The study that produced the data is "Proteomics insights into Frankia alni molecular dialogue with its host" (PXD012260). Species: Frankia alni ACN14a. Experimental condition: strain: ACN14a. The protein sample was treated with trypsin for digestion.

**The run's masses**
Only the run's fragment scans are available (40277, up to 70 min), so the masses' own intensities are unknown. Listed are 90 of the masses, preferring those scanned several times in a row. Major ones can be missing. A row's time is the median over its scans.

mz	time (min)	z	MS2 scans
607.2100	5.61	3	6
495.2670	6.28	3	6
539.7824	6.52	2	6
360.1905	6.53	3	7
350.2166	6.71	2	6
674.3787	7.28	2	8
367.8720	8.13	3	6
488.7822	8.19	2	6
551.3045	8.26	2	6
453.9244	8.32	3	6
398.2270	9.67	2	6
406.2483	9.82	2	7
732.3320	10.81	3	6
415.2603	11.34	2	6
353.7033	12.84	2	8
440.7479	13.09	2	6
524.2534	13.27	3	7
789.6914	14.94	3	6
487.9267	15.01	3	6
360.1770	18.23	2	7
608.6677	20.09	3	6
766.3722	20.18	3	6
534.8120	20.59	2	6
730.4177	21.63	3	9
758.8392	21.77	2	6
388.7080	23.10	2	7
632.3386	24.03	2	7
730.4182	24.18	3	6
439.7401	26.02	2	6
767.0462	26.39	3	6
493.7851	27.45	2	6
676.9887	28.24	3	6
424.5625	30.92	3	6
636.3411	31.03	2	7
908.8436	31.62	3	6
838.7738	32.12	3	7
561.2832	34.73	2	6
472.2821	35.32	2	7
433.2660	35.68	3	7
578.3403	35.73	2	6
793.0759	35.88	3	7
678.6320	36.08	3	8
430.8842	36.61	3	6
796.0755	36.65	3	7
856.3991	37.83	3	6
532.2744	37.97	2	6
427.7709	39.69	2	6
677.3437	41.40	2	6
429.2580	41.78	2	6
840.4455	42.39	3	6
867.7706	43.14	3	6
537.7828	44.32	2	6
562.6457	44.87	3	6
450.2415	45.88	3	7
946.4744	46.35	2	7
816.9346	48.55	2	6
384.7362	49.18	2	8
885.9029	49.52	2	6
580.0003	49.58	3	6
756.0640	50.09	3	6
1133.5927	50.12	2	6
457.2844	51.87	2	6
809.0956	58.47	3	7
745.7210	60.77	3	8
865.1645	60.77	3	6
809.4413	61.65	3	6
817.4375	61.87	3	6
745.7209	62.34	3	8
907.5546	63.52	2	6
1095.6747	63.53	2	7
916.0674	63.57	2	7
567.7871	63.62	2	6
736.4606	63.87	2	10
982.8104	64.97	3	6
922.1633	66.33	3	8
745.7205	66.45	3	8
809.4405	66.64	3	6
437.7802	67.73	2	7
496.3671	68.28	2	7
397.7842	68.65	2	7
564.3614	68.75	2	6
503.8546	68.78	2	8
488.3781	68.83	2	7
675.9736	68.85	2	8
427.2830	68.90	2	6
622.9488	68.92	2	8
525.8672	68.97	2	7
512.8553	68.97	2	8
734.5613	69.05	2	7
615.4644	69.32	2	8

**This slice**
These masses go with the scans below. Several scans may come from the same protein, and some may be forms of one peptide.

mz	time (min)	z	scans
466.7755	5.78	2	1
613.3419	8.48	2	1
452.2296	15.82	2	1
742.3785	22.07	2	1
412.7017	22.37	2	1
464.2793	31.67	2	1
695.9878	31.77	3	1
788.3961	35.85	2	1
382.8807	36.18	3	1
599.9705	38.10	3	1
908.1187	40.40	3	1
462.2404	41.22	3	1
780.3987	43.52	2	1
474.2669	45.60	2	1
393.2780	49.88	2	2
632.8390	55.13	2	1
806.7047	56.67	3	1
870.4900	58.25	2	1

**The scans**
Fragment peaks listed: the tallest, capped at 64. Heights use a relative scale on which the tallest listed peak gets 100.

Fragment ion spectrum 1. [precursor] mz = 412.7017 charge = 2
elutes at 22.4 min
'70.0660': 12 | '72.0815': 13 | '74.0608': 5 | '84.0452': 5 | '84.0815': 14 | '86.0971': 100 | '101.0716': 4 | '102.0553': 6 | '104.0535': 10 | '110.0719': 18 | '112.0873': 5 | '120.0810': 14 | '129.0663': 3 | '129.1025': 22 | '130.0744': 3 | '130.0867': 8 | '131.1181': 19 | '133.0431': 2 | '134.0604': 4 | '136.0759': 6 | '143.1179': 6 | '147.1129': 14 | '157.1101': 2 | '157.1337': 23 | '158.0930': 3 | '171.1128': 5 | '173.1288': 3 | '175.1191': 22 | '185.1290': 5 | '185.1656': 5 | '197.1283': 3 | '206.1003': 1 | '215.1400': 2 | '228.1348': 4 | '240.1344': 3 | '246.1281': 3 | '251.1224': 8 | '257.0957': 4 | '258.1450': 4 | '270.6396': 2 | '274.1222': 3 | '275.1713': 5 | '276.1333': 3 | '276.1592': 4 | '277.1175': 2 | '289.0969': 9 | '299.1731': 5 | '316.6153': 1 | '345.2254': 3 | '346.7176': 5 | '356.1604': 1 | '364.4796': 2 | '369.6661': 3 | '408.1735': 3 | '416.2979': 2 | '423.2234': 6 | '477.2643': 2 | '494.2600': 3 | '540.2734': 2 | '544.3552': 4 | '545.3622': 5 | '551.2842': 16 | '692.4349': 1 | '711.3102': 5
Candidate: LC[Carbamidomethyl]GAFEK (confidence 0.99)
Ion assignments: 86.0971 = immonium L/I, 129.1025 = y1-H2O, 551.2842 = y5, 147.1129 = y1, 120.0810 = immonium F, 84.0815 = immonium K-NH3, 289.0969 = int(C[Carbamidomethyl]GA), 130.0867 = y1-NH3, 423.2234 = y3, 102.0553 = immonium E, 84.0452 = immonium E-H2O, 711.3102 = y6, 258.1450 = y2-H2O, 276.1592 = y2, 276.1333 = int(GAF), 494.2600 = y4, 274.1222 = b2, 246.1281 = a2, 133.0431 = immonium C(cam), 356.1604 = y6^2+

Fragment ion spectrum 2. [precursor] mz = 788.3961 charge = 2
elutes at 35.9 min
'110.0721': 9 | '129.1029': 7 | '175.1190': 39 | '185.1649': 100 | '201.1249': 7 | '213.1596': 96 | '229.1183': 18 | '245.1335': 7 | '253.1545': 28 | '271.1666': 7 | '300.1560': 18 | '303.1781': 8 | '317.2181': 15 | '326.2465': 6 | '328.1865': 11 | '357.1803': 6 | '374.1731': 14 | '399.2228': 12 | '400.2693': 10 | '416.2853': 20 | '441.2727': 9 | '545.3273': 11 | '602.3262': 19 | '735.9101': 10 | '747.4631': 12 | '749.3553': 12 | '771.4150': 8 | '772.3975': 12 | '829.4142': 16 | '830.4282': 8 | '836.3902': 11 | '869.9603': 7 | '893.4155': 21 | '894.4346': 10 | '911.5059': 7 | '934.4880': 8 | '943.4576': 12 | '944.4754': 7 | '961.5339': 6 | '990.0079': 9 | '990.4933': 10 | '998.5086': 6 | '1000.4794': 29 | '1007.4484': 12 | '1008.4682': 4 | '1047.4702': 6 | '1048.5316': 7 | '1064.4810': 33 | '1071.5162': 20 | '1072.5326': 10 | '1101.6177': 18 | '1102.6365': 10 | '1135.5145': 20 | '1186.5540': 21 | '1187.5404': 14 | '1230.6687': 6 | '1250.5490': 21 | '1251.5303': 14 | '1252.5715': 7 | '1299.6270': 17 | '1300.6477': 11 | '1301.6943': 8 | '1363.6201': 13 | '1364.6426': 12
Candidate: LVLDAGNGSM[Oxidation]GELQR (confidence 0.99)
Ion assignments: 185.1649 = a2, 213.1596 = b2, 175.1190 = y1, 1064.4810 = y10, 1000.4794 = y10-CH4SO, 893.4155 = y8, 1250.5490 = y12, 1071.5162 = y11-CH4SO, 1135.5145 = y11, 602.3262 = y5, 300.1560 = int(LDA), 229.1183 = int(LD), 1299.6270 = y13-CH4SO, 829.4142 = y8-CH4SO, 1363.6201 = y13, 772.3975 = y7-CH4SO, 399.2228 = int(VLDA), 943.4576 = y9-CH4SO, 749.3553 = y6, 1007.4484 = y9, 836.3902 = y7, 328.1865 = int(VLD), 441.2727 = b4, 303.1781 = y2, 201.1249 = int(LD-CO), 326.2465 = b3, 1047.4702 = y10-NH3

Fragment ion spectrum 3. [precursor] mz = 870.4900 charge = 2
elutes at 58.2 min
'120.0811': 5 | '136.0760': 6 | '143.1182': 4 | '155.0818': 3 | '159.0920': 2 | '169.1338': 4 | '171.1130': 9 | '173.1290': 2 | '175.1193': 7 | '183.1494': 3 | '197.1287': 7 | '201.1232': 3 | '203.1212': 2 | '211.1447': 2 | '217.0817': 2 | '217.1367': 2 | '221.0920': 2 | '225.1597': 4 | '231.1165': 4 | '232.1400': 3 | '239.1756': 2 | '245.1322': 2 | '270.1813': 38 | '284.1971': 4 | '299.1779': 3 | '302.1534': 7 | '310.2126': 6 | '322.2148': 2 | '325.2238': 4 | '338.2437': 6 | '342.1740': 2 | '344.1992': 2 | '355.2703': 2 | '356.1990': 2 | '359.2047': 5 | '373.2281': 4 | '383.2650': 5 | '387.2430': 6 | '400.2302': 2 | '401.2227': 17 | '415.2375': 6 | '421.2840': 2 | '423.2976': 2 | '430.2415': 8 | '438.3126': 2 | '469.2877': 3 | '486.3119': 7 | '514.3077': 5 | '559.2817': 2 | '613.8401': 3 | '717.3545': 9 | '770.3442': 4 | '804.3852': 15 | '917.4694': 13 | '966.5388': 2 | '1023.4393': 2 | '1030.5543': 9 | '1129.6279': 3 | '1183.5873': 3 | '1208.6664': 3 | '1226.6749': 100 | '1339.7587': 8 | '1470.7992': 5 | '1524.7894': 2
Candidate: GIVMLPVILSGTEAPSR (confidence 0.99)
Ion assignments: 1226.6749 = y12, 270.1813 = b3, 401.2227 = b4, 804.3852 = y8, 917.4694 = y9, 1030.5543 = y10, 717.3545 = y7, 171.1130 = b2, 1339.7587 = y13, 430.2415 = y4, 175.1193 = y1, 486.3119 = a5, 197.1287 = int(PV), 310.2126 = int(LPV), 359.2047 = y3, 514.3077 = b5, 1470.7992 = y14, 143.1182 = a2, 373.2281 = a4, 169.1338 = int(PV-CO), 231.1165 = int(VM), 1208.6664 = y12-H2O, 1129.6279 = y11, 613.8401 = y12^2+, 183.1494 = int(LP-CO), 201.1232 = int(LS), 203.1212 = int(VM-CO), 245.1322 = int(ML), 423.2976 = int(LPVI), 217.1367 = int(ML-CO), 211.1447 = int(LP), 342.1740 = y3-NH3, 344.1992 = int(IVM), 173.1290 = int(LS-CO), 559.2817 = y5

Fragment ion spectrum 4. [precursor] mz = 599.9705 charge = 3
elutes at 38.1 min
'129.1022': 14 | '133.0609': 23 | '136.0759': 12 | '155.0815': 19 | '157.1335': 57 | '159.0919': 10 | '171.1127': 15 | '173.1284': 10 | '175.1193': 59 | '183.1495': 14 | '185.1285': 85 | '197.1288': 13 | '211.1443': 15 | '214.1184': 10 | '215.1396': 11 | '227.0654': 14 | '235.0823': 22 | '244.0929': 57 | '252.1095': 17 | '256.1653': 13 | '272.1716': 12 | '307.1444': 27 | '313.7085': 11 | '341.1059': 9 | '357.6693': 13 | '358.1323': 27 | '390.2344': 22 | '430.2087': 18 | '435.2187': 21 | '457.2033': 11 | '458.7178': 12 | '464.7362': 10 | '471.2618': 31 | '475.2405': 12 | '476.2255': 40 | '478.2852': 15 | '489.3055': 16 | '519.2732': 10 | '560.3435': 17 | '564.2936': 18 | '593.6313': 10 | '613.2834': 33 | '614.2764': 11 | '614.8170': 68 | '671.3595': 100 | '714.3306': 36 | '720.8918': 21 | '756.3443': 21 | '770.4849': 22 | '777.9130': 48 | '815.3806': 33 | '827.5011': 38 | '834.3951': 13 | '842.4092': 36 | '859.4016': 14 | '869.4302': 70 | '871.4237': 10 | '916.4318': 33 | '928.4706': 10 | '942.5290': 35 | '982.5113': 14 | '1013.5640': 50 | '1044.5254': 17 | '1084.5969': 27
Candidate: LGGRPC[Carbamidomethyl]LDLTTHWDR via the M+1 peak (confidence 0.99)
Ion assignments: 869.4302 = b8, 175.1193 = y1, 476.2255 = y3, 714.3306 = y5, 842.4092 = y14^2+, 815.3806 = y6, 613.2834 = y4, 307.1444 = y4^2+, 435.2187 = b8^2+, 171.1127 = b2, 982.5113 = b9, 357.6693 = y5^2+, 159.0919 = immonium W, 464.7362 = y7^2+, 593.6313 = parent-H2O^3+, 928.4706 = y7

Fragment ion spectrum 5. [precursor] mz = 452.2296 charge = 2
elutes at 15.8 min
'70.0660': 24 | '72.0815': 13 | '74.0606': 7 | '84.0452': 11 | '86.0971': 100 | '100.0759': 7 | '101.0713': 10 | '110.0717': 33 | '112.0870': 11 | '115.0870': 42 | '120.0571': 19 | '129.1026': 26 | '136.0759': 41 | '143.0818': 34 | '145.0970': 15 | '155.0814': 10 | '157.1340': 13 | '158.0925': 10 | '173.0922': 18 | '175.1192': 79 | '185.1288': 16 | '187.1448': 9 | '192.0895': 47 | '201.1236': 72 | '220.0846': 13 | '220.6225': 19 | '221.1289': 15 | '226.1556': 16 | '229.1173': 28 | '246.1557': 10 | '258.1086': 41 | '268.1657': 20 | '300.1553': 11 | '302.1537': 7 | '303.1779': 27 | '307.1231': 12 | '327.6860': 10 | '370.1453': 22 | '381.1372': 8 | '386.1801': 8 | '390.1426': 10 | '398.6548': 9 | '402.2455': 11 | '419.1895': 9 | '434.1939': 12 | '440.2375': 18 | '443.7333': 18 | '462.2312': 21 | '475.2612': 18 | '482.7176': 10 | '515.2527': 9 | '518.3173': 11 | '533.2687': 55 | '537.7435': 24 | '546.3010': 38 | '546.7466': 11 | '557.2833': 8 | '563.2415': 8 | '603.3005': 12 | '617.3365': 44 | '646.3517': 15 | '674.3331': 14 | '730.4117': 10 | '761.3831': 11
Candidate: AADIASAER (confidence 0.99)
Ion assignments: 86.0971 = immonium L/I, 175.1192 = y1, 533.2687 = y5, 115.0870 = a2, 258.1086 = b3, 143.0818 = b2, 462.2312 = y4, 646.3517 = y6, 112.0870 = immonium R-NH3, 761.3831 = y7, 84.0452 = immonium E-H2O, 300.1553 = int(ADI), 158.0925 = y1-NH3, 515.2527 = y5-H2O

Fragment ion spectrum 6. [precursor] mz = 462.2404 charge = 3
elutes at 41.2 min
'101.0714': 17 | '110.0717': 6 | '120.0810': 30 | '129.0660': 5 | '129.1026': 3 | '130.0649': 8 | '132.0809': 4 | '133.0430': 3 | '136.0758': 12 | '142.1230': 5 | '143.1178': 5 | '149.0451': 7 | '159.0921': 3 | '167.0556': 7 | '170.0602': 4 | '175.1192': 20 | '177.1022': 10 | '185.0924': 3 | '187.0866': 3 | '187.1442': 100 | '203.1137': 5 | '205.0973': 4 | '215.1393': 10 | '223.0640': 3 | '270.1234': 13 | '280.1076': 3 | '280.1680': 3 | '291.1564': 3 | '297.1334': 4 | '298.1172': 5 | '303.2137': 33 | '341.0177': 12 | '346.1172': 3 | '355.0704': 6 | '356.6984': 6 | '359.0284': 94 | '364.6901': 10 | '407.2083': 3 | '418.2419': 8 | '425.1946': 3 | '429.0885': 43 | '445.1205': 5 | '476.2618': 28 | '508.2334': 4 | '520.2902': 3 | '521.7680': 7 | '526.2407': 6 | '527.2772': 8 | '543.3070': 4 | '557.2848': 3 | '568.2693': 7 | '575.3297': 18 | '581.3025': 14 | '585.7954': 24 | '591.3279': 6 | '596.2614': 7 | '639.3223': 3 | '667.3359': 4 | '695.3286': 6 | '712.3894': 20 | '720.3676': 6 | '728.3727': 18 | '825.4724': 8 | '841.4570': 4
Candidate: TIGAGC[Carbamidomethyl]LHVGPFR (confidence 0.90)
Ion assignments: 187.1442 = a2, 120.0810 = immonium F, 476.2618 = y4, 585.7954 = y11^2+, 175.1192 = y1, 712.3894 = y6, 575.3297 = y5, 215.1393 = b2, 825.4724 = y7, 521.7680 = y9^2+, 110.0717 = immonium H, 356.6984 = y6^2+, 557.2848 = y10^2+, 133.0430 = immonium C(cam), 346.1172 = int(GAGC[Carbamidomethyl])
Probably co-isolated: QWQTLFYDKR (3+, m/z 462.24): 303.2137 = y2, 418.2419 = y3, 581.3025 = y4, 728.3727 = y5, 841.4570 = y6

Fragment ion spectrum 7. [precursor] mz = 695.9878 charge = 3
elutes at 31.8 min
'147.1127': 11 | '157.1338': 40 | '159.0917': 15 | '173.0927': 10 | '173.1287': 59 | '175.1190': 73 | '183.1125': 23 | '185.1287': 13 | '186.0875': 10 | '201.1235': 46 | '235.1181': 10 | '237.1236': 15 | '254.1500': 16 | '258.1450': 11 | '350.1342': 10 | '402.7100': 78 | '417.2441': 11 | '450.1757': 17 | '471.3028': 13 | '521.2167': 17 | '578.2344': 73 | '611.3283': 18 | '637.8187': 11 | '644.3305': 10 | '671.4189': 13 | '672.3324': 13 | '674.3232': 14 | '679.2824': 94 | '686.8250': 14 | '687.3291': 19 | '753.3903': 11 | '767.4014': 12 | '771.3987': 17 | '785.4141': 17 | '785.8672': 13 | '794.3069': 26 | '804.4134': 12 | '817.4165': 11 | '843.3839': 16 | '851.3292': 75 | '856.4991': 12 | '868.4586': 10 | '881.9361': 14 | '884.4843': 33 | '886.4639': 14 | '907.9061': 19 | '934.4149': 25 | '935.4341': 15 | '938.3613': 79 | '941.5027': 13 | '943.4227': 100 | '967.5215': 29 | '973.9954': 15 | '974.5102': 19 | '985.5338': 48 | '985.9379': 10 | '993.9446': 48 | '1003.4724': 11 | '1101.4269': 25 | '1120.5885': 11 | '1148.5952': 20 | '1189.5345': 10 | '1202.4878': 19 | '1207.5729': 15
Candidate: VTAEDRVLTYSGDTGAC[Carbamidomethyl]DR (confidence 0.99)
Ion assignments: 943.4227 = y17^2+, 679.2824 = y6, 938.3613 = y9, 851.3292 = y8, 175.1190 = y1, 578.2344 = y5, 173.1287 = a2, 993.9446 = y18^2+, 985.5338 = b9, 201.1235 = b2, 884.4843 = b8, 967.5215 = b9-H2O, 794.3069 = y7, 934.4149 = y17-H2O^2+, 1101.4269 = y10, 183.1125 = b2-H2O, 1148.5952 = b10, 907.9061 = y16^2+, 771.3987 = b7, 521.2167 = y4, 450.1757 = y3, 254.1500 = b3-H2O, 843.3839 = y15^2+, 785.8672 = y14^2+, 672.3324 = b6, 753.3903 = b7-H2O, 637.8187 = b12-H2O^2+, 173.0927 = int(TA)

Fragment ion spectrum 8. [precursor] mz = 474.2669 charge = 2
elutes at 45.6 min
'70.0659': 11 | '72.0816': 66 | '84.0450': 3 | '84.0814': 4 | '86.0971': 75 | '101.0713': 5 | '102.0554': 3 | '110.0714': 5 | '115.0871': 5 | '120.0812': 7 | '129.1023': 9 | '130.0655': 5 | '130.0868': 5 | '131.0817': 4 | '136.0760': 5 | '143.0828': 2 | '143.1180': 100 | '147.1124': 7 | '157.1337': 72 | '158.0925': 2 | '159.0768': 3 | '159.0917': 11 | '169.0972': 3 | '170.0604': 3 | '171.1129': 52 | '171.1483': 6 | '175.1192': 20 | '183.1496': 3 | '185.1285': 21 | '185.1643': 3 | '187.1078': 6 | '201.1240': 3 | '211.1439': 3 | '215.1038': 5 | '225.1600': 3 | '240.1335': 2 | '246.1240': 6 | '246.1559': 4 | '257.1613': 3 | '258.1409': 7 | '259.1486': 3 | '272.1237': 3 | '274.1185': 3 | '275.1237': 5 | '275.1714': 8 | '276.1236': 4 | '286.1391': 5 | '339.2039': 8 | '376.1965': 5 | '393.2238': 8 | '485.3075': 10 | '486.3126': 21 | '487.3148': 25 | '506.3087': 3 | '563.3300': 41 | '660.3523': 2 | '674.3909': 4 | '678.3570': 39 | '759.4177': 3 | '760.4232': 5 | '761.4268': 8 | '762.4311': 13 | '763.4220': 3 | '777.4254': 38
Candidate: AVVDGLFAR (confidence 0.99)
Ion assignments: 143.1180 = a2, 86.0971 = immonium L/I, 72.0816 = immonium V, 171.1129 = b2, 563.3300 = y5, 678.3570 = y6, 777.4254 = y7, 175.1192 = y1, 393.2238 = y3, 120.0812 = immonium F, 187.1078 = int(VD-CO), 376.1965 = y3-NH3, 215.1038 = int(VD), 286.1391 = int(DGL), 246.1559 = y2, 272.1237 = int(VDG), 506.3087 = y4, 759.4177 = y7-H2O, 660.3523 = y6-H2O, 158.0925 = y1-NH3

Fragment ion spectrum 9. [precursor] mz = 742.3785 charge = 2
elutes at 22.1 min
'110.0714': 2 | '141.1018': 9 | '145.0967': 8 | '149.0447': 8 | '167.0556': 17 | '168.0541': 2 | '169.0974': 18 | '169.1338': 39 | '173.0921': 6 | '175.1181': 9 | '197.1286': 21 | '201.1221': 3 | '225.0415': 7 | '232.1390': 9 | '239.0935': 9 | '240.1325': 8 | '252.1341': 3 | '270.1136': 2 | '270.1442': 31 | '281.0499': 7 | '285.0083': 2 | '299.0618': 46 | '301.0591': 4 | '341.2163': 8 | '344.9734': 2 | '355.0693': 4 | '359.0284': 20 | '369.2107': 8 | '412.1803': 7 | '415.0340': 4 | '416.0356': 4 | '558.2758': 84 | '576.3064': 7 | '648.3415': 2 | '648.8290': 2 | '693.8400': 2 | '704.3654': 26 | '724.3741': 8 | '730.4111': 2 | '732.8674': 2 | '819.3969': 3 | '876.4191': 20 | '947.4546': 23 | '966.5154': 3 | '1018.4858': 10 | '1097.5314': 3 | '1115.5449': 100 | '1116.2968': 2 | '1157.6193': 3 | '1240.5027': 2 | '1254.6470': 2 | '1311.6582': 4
Candidate: TAPVPAAGDGAGTTAAR (confidence 0.99)
Ion assignments: 1115.5449 = y13, 558.2758 = y13^2+, 169.1338 = int(PV-CO), 270.1442 = b3, 704.3654 = y8, 947.4546 = y11, 197.1286 = int(PV), 876.4191 = y10, 169.0974 = int(AP), 1018.4858 = y12, 141.1018 = int(AP-CO), 175.1181 = y1, 240.1325 = int(PAA), 369.2107 = b4, 145.0967 = a2, 341.2163 = a4, 412.1803 = int(PAAGD), 576.3064 = y6, 173.0921 = b2, 1311.6582 = y15, 1097.5314 = y13-H2O, 819.3969 = y9, 252.1341 = b3-H2O

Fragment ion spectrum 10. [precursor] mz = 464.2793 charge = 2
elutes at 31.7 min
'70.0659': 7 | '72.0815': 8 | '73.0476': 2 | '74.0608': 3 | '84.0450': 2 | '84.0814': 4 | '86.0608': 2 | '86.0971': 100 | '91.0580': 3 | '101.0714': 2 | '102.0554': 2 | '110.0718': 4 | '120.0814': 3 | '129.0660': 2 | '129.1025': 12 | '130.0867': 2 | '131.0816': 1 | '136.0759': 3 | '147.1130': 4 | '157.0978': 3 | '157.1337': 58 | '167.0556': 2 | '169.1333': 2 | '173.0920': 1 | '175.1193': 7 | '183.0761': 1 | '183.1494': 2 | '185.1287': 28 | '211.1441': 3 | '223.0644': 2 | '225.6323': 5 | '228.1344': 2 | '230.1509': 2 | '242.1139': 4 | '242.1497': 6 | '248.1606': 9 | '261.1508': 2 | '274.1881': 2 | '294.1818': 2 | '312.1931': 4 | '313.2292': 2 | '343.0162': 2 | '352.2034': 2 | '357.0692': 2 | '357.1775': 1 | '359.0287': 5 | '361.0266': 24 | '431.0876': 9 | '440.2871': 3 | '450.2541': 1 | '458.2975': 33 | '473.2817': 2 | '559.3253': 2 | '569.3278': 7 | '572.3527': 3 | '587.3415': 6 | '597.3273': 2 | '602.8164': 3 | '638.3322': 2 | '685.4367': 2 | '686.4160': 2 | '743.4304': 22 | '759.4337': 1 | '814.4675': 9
Candidate: LAGVEPLTK (confidence 0.99)
Ion assignments: 86.0971 = immonium L/I, 157.1337 = a2, 458.2975 = y4, 185.1287 = b2, 743.4304 = y7, 129.1025 = y1-H2O, 814.4675 = y8, 248.1606 = y2, 72.0815 = immonium V, 70.0659 = immonium P, 569.3278 = y5-H2O, 587.3415 = y5, 242.1497 = b3, 147.1130 = y1, 312.1931 = int(PLT), 84.0814 = immonium K-NH3, 440.2871 = y4-H2O, 157.0978 = int(GV), 211.1441 = int(PL), 74.0608 = immonium T, 230.1509 = y2-H2O, 84.0450 = immonium E-H2O, 102.0554 = immonium E, 183.1494 = int(PL-CO), 294.1818 = int(PLT-H2O), 130.0867 = y1-NH3, 101.0714 = int(AG-CO), 228.1344 = int(AGV), 129.0660 = int(AG), 357.1775 = int(AGVE)

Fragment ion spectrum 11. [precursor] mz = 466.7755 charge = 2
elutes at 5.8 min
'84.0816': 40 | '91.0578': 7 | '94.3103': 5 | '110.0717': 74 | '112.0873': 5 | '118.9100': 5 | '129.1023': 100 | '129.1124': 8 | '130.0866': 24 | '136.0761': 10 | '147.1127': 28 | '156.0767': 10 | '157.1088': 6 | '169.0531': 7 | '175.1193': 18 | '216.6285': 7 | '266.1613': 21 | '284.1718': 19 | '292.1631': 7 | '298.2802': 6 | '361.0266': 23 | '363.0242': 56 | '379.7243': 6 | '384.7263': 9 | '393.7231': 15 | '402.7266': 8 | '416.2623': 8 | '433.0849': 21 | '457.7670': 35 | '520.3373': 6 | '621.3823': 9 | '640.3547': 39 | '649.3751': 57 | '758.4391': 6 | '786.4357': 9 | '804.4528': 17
Candidate: RHLLEHK (confidence 0.85)
Ion assignments: 129.1023 = y1-H2O, 110.0717 = immonium H, 649.3751 = b5, 84.0816 = immonium K-NH3, 457.7670 = parent-H2O^2+, 147.1127 = y1, 130.0866 = y1-NH3, 266.1613 = y2-H2O, 284.1718 = y2, 393.7231 = b6^2+, 786.4357 = b6, 621.3823 = a5, 129.1124 = a1, 520.3373 = b4, 758.4391 = y6-H2O, 379.7243 = y6-H2O^2+, 112.0873 = immonium R-NH3

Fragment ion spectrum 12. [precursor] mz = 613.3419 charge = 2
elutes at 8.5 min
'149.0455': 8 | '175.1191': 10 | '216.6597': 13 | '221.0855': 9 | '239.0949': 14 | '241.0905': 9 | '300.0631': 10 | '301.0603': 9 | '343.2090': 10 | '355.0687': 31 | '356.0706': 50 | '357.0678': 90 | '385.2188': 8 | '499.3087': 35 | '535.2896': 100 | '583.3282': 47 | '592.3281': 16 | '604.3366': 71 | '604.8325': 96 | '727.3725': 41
Candidate: RVEGAVDRPAR (confidence 0.99)
Ion assignments: 535.2896 = y10^2+, 604.8325 = parent-NH3^2+, 604.3366 = parent-H2O^2+, 727.3725 = b7, 499.3087 = y4, 175.1191 = y1, 343.2090 = y3, 385.2188 = b3

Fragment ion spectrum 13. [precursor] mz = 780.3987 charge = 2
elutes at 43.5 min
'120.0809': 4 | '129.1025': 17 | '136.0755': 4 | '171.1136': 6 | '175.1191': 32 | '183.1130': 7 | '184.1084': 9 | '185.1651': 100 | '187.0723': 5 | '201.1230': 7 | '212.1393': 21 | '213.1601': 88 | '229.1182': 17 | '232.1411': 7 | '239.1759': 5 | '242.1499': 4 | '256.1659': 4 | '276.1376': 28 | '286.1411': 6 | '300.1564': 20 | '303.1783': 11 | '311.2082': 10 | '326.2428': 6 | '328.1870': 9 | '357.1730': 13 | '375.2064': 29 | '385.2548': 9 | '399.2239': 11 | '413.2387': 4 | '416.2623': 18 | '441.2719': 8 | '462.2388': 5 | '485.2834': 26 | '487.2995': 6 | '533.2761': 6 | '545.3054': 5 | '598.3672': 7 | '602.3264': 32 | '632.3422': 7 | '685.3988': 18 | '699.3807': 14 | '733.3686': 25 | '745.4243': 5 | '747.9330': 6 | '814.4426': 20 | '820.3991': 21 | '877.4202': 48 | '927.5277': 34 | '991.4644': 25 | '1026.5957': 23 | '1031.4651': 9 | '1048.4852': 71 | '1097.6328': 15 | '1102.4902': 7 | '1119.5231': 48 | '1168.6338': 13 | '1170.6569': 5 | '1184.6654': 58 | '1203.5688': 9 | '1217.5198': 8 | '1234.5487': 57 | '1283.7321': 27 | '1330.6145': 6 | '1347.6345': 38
Relative to scan 2, this peptide measures about 15.99 Da lighter. Shared peaks include scan 2's b2, b3, b4, y1, y2 and y5. Moved by the same mass: scan 2's y6 to 733.3686, y7 to 820.3991, y8 to 877.4202, y9 to 991.4644, y10 to 1048.4852.
Candidate: LVLDAGNGSMGELQR (confidence 0.99)
Ion assignments: 185.1651 = a2, 213.1601 = b2, 1048.4852 = y10, 1234.5487 = y12, 877.4202 = y8, 1119.5231 = y11, 1347.6345 = y13, 175.1191 = y1, 602.3264 = y5, 991.4644 = y9, 733.3686 = y6, 820.3991 = y7, 300.1564 = int(LDA), 416.2623 = y3, 229.1182 = int(LD), 399.2239 = int(VLDA), 303.1783 = y2, 328.1870 = int(VLD), 1031.4651 = y10-NH3, 441.2719 = b4, 1217.5198 = y12-NH3, 201.1230 = int(LD-CO), 1102.4902 = y11-NH3, 1330.6145 = y13-NH3, 326.2428 = b3, 545.3054 = y4, 187.0723 = int(DA), 242.1499 = int(LQ)
Probably co-isolated: M[Oxidation]KVSAVLESLPGVGR (2+, m/z 779.94): 232.1411 = y2, 276.1376 = b2, 375.2064 = b3, 462.2388 = b4, 485.2834 = y5, 533.2761 = b5, 598.3672 = y6, 632.3422 = b6, 685.3988 = y7, 745.4243 = b7, 814.4426 = y8, 927.5277 = y9, 1026.5957 = y10, 1097.6328 = y11, 1184.6654 = y12, 1283.7321 = y13

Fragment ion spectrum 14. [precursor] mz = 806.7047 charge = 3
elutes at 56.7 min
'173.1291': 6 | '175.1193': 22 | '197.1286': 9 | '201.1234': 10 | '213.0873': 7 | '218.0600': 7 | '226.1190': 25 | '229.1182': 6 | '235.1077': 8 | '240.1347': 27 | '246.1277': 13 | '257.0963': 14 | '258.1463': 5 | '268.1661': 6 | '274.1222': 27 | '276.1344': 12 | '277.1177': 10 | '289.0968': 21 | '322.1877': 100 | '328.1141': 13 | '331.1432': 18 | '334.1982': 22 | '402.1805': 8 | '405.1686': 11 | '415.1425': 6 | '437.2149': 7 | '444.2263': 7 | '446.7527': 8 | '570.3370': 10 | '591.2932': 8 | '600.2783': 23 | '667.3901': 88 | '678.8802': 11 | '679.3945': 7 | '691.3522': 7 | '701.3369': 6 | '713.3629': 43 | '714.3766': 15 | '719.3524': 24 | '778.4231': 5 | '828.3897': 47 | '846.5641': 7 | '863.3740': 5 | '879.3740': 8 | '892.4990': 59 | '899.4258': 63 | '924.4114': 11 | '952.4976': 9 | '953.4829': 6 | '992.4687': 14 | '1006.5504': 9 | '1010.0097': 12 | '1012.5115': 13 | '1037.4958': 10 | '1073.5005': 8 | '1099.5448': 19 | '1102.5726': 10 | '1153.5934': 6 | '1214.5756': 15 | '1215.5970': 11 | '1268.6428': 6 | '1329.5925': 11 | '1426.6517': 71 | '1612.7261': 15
Candidate: LC[Carbamidomethyl]GAFEKWPDDSLADIYDFR (confidence 0.99)
Ion assignments: 322.1877 = y2, 1426.6517 = y12, 899.4258 = y7, 828.3897 = y6, 713.3629 = y5, 274.1222 = b2, 240.1347 = int(EK-H2O), 600.2783 = y4, 175.1193 = y1, 289.0968 = int(C[Carbamidomethyl]GA), 1099.5448 = y9, 331.1432 = b3, 1214.5756 = y10, 1612.7261 = y13, 992.4687 = b8, 246.1277 = a2, 328.1141 = int(PDD), 1012.5115 = y8, 276.1344 = int(GAF), 1329.5925 = y11, 201.1234 = int(SL), 277.1177 = int(FE), 402.1805 = b4, 591.2932 = int(FEKW), 444.2263 = int(EKW), 218.0600 = int(C[Carbamidomethyl]G), 437.2149 = y3, 213.0873 = int(PD), 173.1291 = int(SL-CO), 229.1182 = int(DI), 258.1463 = int(EK)

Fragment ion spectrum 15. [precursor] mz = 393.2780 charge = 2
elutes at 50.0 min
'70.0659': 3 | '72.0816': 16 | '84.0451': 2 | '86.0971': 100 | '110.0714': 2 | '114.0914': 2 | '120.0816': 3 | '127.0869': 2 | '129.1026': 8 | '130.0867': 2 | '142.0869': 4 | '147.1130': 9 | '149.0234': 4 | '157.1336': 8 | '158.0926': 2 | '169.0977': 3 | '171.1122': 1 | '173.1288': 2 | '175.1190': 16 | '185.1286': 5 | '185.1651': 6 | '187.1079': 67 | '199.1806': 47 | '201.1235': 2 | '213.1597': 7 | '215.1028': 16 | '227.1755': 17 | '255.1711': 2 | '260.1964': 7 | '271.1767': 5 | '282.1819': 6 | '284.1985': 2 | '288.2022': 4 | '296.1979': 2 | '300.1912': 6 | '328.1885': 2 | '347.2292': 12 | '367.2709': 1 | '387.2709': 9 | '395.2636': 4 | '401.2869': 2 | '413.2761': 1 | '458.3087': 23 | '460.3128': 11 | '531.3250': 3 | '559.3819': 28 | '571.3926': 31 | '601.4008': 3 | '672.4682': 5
Candidate: LLVLSLK (confidence 0.99)
Ion assignments: 86.0971 = immonium L/I, 199.1806 = a2, 559.3819 = y5, 227.1755 = b2, 72.0816 = immonium V, 347.2292 = y3, 460.3128 = y4, 147.1130 = y1, 129.1026 = y1-H2O, 213.1597 = int(LV), 260.1964 = y2, 300.1912 = int(VLS), 185.1651 = int(LV-CO), 282.1819 = int(VLS-H2O), 672.4682 = y6, 130.0867 = y1-NH3, 201.1235 = int(LS), 173.1288 = int(LS-CO), 413.2761 = int(LVLS)
Probably co-isolated: DVLAVLR (2+, m/z 393.25): 175.1190 = y1, 215.1028 = b2, 288.2022 = y2, 328.1885 = b3, 387.2709 = y3, 458.3087 = y4, 571.3926 = y5

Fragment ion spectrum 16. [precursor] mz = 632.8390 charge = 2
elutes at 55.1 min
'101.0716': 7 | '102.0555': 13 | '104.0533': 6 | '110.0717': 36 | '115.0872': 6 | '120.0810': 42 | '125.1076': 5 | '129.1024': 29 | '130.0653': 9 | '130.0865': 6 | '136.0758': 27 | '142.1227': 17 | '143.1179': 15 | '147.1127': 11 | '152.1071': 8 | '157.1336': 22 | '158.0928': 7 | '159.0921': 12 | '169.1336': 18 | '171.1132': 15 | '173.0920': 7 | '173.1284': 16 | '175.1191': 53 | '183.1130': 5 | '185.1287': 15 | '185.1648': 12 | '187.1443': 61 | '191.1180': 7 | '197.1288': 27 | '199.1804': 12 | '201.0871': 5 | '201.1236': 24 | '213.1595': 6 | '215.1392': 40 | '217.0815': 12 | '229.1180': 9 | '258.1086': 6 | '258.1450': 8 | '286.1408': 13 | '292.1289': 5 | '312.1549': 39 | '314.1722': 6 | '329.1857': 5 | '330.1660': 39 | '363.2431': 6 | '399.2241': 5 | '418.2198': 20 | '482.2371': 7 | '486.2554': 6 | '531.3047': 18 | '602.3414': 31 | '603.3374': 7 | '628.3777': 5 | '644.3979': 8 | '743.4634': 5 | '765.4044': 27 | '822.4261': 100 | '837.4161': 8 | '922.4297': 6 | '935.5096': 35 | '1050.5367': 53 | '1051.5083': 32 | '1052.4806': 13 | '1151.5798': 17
Candidate: LTDLGYALGWR (confidence 0.99)
Ion assignments: 822.4261 = y7, 187.1443 = a2, 1050.5367 = y9, 175.1191 = y1, 215.1392 = b2, 312.1549 = b3-H2O, 330.1660 = b3, 935.5096 = y8, 602.3414 = y5, 765.4044 = y6, 197.1288 = b2-H2O, 136.0758 = immonium Y, 201.1236 = int(DL-CO), 157.1336 = int(AL-CO), 418.2198 = y3, 531.3047 = y4, 1151.5798 = y10, 171.1132 = int(LG), 185.1287 = int(AL), 143.1179 = int(LG-CO), 286.1408 = int(DLG), 159.0921 = immonium W, 217.0815 = int(TD), 229.1180 = int(DL), 158.0928 = y1-NH3, 292.1289 = int(GYA)

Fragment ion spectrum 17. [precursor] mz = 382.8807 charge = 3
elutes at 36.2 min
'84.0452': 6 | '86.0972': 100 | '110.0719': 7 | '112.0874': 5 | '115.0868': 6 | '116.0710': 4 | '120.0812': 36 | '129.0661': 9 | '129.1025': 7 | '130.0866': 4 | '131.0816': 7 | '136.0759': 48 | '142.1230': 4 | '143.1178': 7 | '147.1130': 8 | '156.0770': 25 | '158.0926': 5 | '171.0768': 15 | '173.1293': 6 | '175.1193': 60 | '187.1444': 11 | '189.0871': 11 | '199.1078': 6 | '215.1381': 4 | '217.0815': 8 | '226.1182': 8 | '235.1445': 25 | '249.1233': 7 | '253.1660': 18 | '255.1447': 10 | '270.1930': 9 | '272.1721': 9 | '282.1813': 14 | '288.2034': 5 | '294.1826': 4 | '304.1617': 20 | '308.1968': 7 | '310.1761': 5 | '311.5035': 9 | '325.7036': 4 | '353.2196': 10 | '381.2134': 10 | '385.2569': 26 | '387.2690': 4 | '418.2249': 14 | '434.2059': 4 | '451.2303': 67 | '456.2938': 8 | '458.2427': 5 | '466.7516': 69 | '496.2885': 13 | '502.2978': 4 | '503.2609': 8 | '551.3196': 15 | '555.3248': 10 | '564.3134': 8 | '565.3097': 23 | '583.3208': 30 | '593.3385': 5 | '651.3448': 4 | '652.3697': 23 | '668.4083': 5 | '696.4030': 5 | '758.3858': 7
Candidate: LRPESLFER (confidence 0.99)
Ion assignments: 86.0972 = immonium L/I, 451.2303 = y3, 175.1193 = y1, 120.0812 = immonium F, 583.3208 = b5, 565.3097 = b5-H2O, 304.1617 = y2, 253.1660 = b2-NH3, 496.2885 = b4, 189.0871 = int(ES-CO), 555.3248 = a5, 270.1930 = b2, 217.0815 = int(ES), 564.3134 = y4, 226.1182 = y3^2+, 84.0452 = immonium E-H2O, 158.0926 = y1-NH3, 112.0874 = immonium R-NH3, 668.4083 = a6, 696.4030 = b6, 434.2059 = y3-NH3, 651.3448 = y5

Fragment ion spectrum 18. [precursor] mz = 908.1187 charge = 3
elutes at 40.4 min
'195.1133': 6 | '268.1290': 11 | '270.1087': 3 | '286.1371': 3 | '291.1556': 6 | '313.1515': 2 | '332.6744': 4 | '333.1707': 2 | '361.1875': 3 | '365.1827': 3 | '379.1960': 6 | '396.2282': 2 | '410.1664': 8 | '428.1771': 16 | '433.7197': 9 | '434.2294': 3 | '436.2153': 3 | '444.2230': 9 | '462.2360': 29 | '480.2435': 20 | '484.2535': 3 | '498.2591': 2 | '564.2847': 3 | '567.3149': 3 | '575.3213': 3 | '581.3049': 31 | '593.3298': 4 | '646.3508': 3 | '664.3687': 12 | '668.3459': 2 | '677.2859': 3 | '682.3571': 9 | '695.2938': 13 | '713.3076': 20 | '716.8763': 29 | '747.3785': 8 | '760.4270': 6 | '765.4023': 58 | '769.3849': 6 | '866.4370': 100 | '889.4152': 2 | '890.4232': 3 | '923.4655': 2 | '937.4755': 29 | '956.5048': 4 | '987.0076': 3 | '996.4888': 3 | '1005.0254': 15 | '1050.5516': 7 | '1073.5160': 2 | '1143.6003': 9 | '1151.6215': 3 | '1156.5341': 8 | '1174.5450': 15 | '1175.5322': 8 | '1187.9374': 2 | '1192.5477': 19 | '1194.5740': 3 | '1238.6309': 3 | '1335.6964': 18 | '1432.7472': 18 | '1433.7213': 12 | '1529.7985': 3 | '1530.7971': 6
Candidate: no confident match

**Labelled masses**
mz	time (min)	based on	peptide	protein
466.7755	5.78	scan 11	RHLLEHK	rpmI
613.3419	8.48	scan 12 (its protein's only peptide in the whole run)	RVEGAVDRPAR	Polyketide cyclase/dehydrase (Q0RLB5) (rests on one peptide)
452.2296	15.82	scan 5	AADIASAER	TIR domain-containing protein (Q0RUF2)
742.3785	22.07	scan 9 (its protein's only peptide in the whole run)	TAPVPAAGDGAGTTAAR	miaB (rests on one peptide)
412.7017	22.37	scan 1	LC[Carbamidomethyl]GAFEK	Metallo-beta-lactamase domain-containing protein (Q0RQL4)
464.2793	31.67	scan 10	LAGVEPLTK	rpmI
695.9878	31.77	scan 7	VTAEDRVLTYSGDTGAC[Carbamidomethyl]DR	Metallo-beta-lactamase domain-containing protein (Q0RQL4)
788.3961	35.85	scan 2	LVLDAGNGSM[Oxidation]GELQR	Metallo-beta-lactamase domain-containing protein (Q0RQL4)
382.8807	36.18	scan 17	LRPESLFER	1-acylglycerol-3-phosphate O-acyltransferase (Q0RNV4)
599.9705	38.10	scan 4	LGGRPC[Carbamidomethyl]LDLTTHWDR via the M+1 peak	TIR domain-containing protein (Q0RUF2)
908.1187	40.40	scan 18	not assigned	-
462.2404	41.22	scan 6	TIGAGC[Carbamidomethyl]LHVGPFR	Metallo-beta-lactamase domain-containing protein (Q0RQL4)
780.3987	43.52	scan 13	LVLDAGNGSMGELQR	Metallo-beta-lactamase domain-containing protein (Q0RQL4)
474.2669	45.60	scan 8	AVVDGLFAR	Uncharacterized protein (Q0REA5)
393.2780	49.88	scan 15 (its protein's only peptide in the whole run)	LLVLSLK	Sporulation and cell division protein SsgA (Q0REU9) (rests on one peptide)
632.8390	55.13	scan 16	LTDLGYALGWR	1-acylglycerol-3-phosphate O-acyltransferase (Q0RNV4)
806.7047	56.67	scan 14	LC[Carbamidomethyl]GAFEKWPDDSLADIYDFR	Metallo-beta-lactamase domain-containing protein (Q0RQL4)
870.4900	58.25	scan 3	GIVMLPVILSGTEAPSR	TIR domain-containing protein (Q0RUF2)

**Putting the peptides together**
- Scans 1, 2, 6, 7, 13 and 14: 5 peptides of Metallo-beta-lactamase domain-containing protein (FRAAL1504, Q0RQL4). These scans cover residues 8-22, 75-107 and 124-142 of its 225 residues.
- Scans 3, 4 and 5: 3 peptides of TIR domain-containing protein (FRAAL0107, Q0RUF2). These scans cover residues 10-18 and 87-118 of its 128 residues.
- Scans 10 and 11: 2 peptides of Large ribosomal subunit protein bL35 (rpmI, Q0RF99). These scans cover residues 30-36 and 44-52 of its 64 residues.
- Scans 16 and 17: 2 peptides of 1-acylglycerol-3-phosphate O-acyltransferase (FRAAL2133, Q0RNV4). These scans cover residues 6-16 and 144-152 of its 285 residues.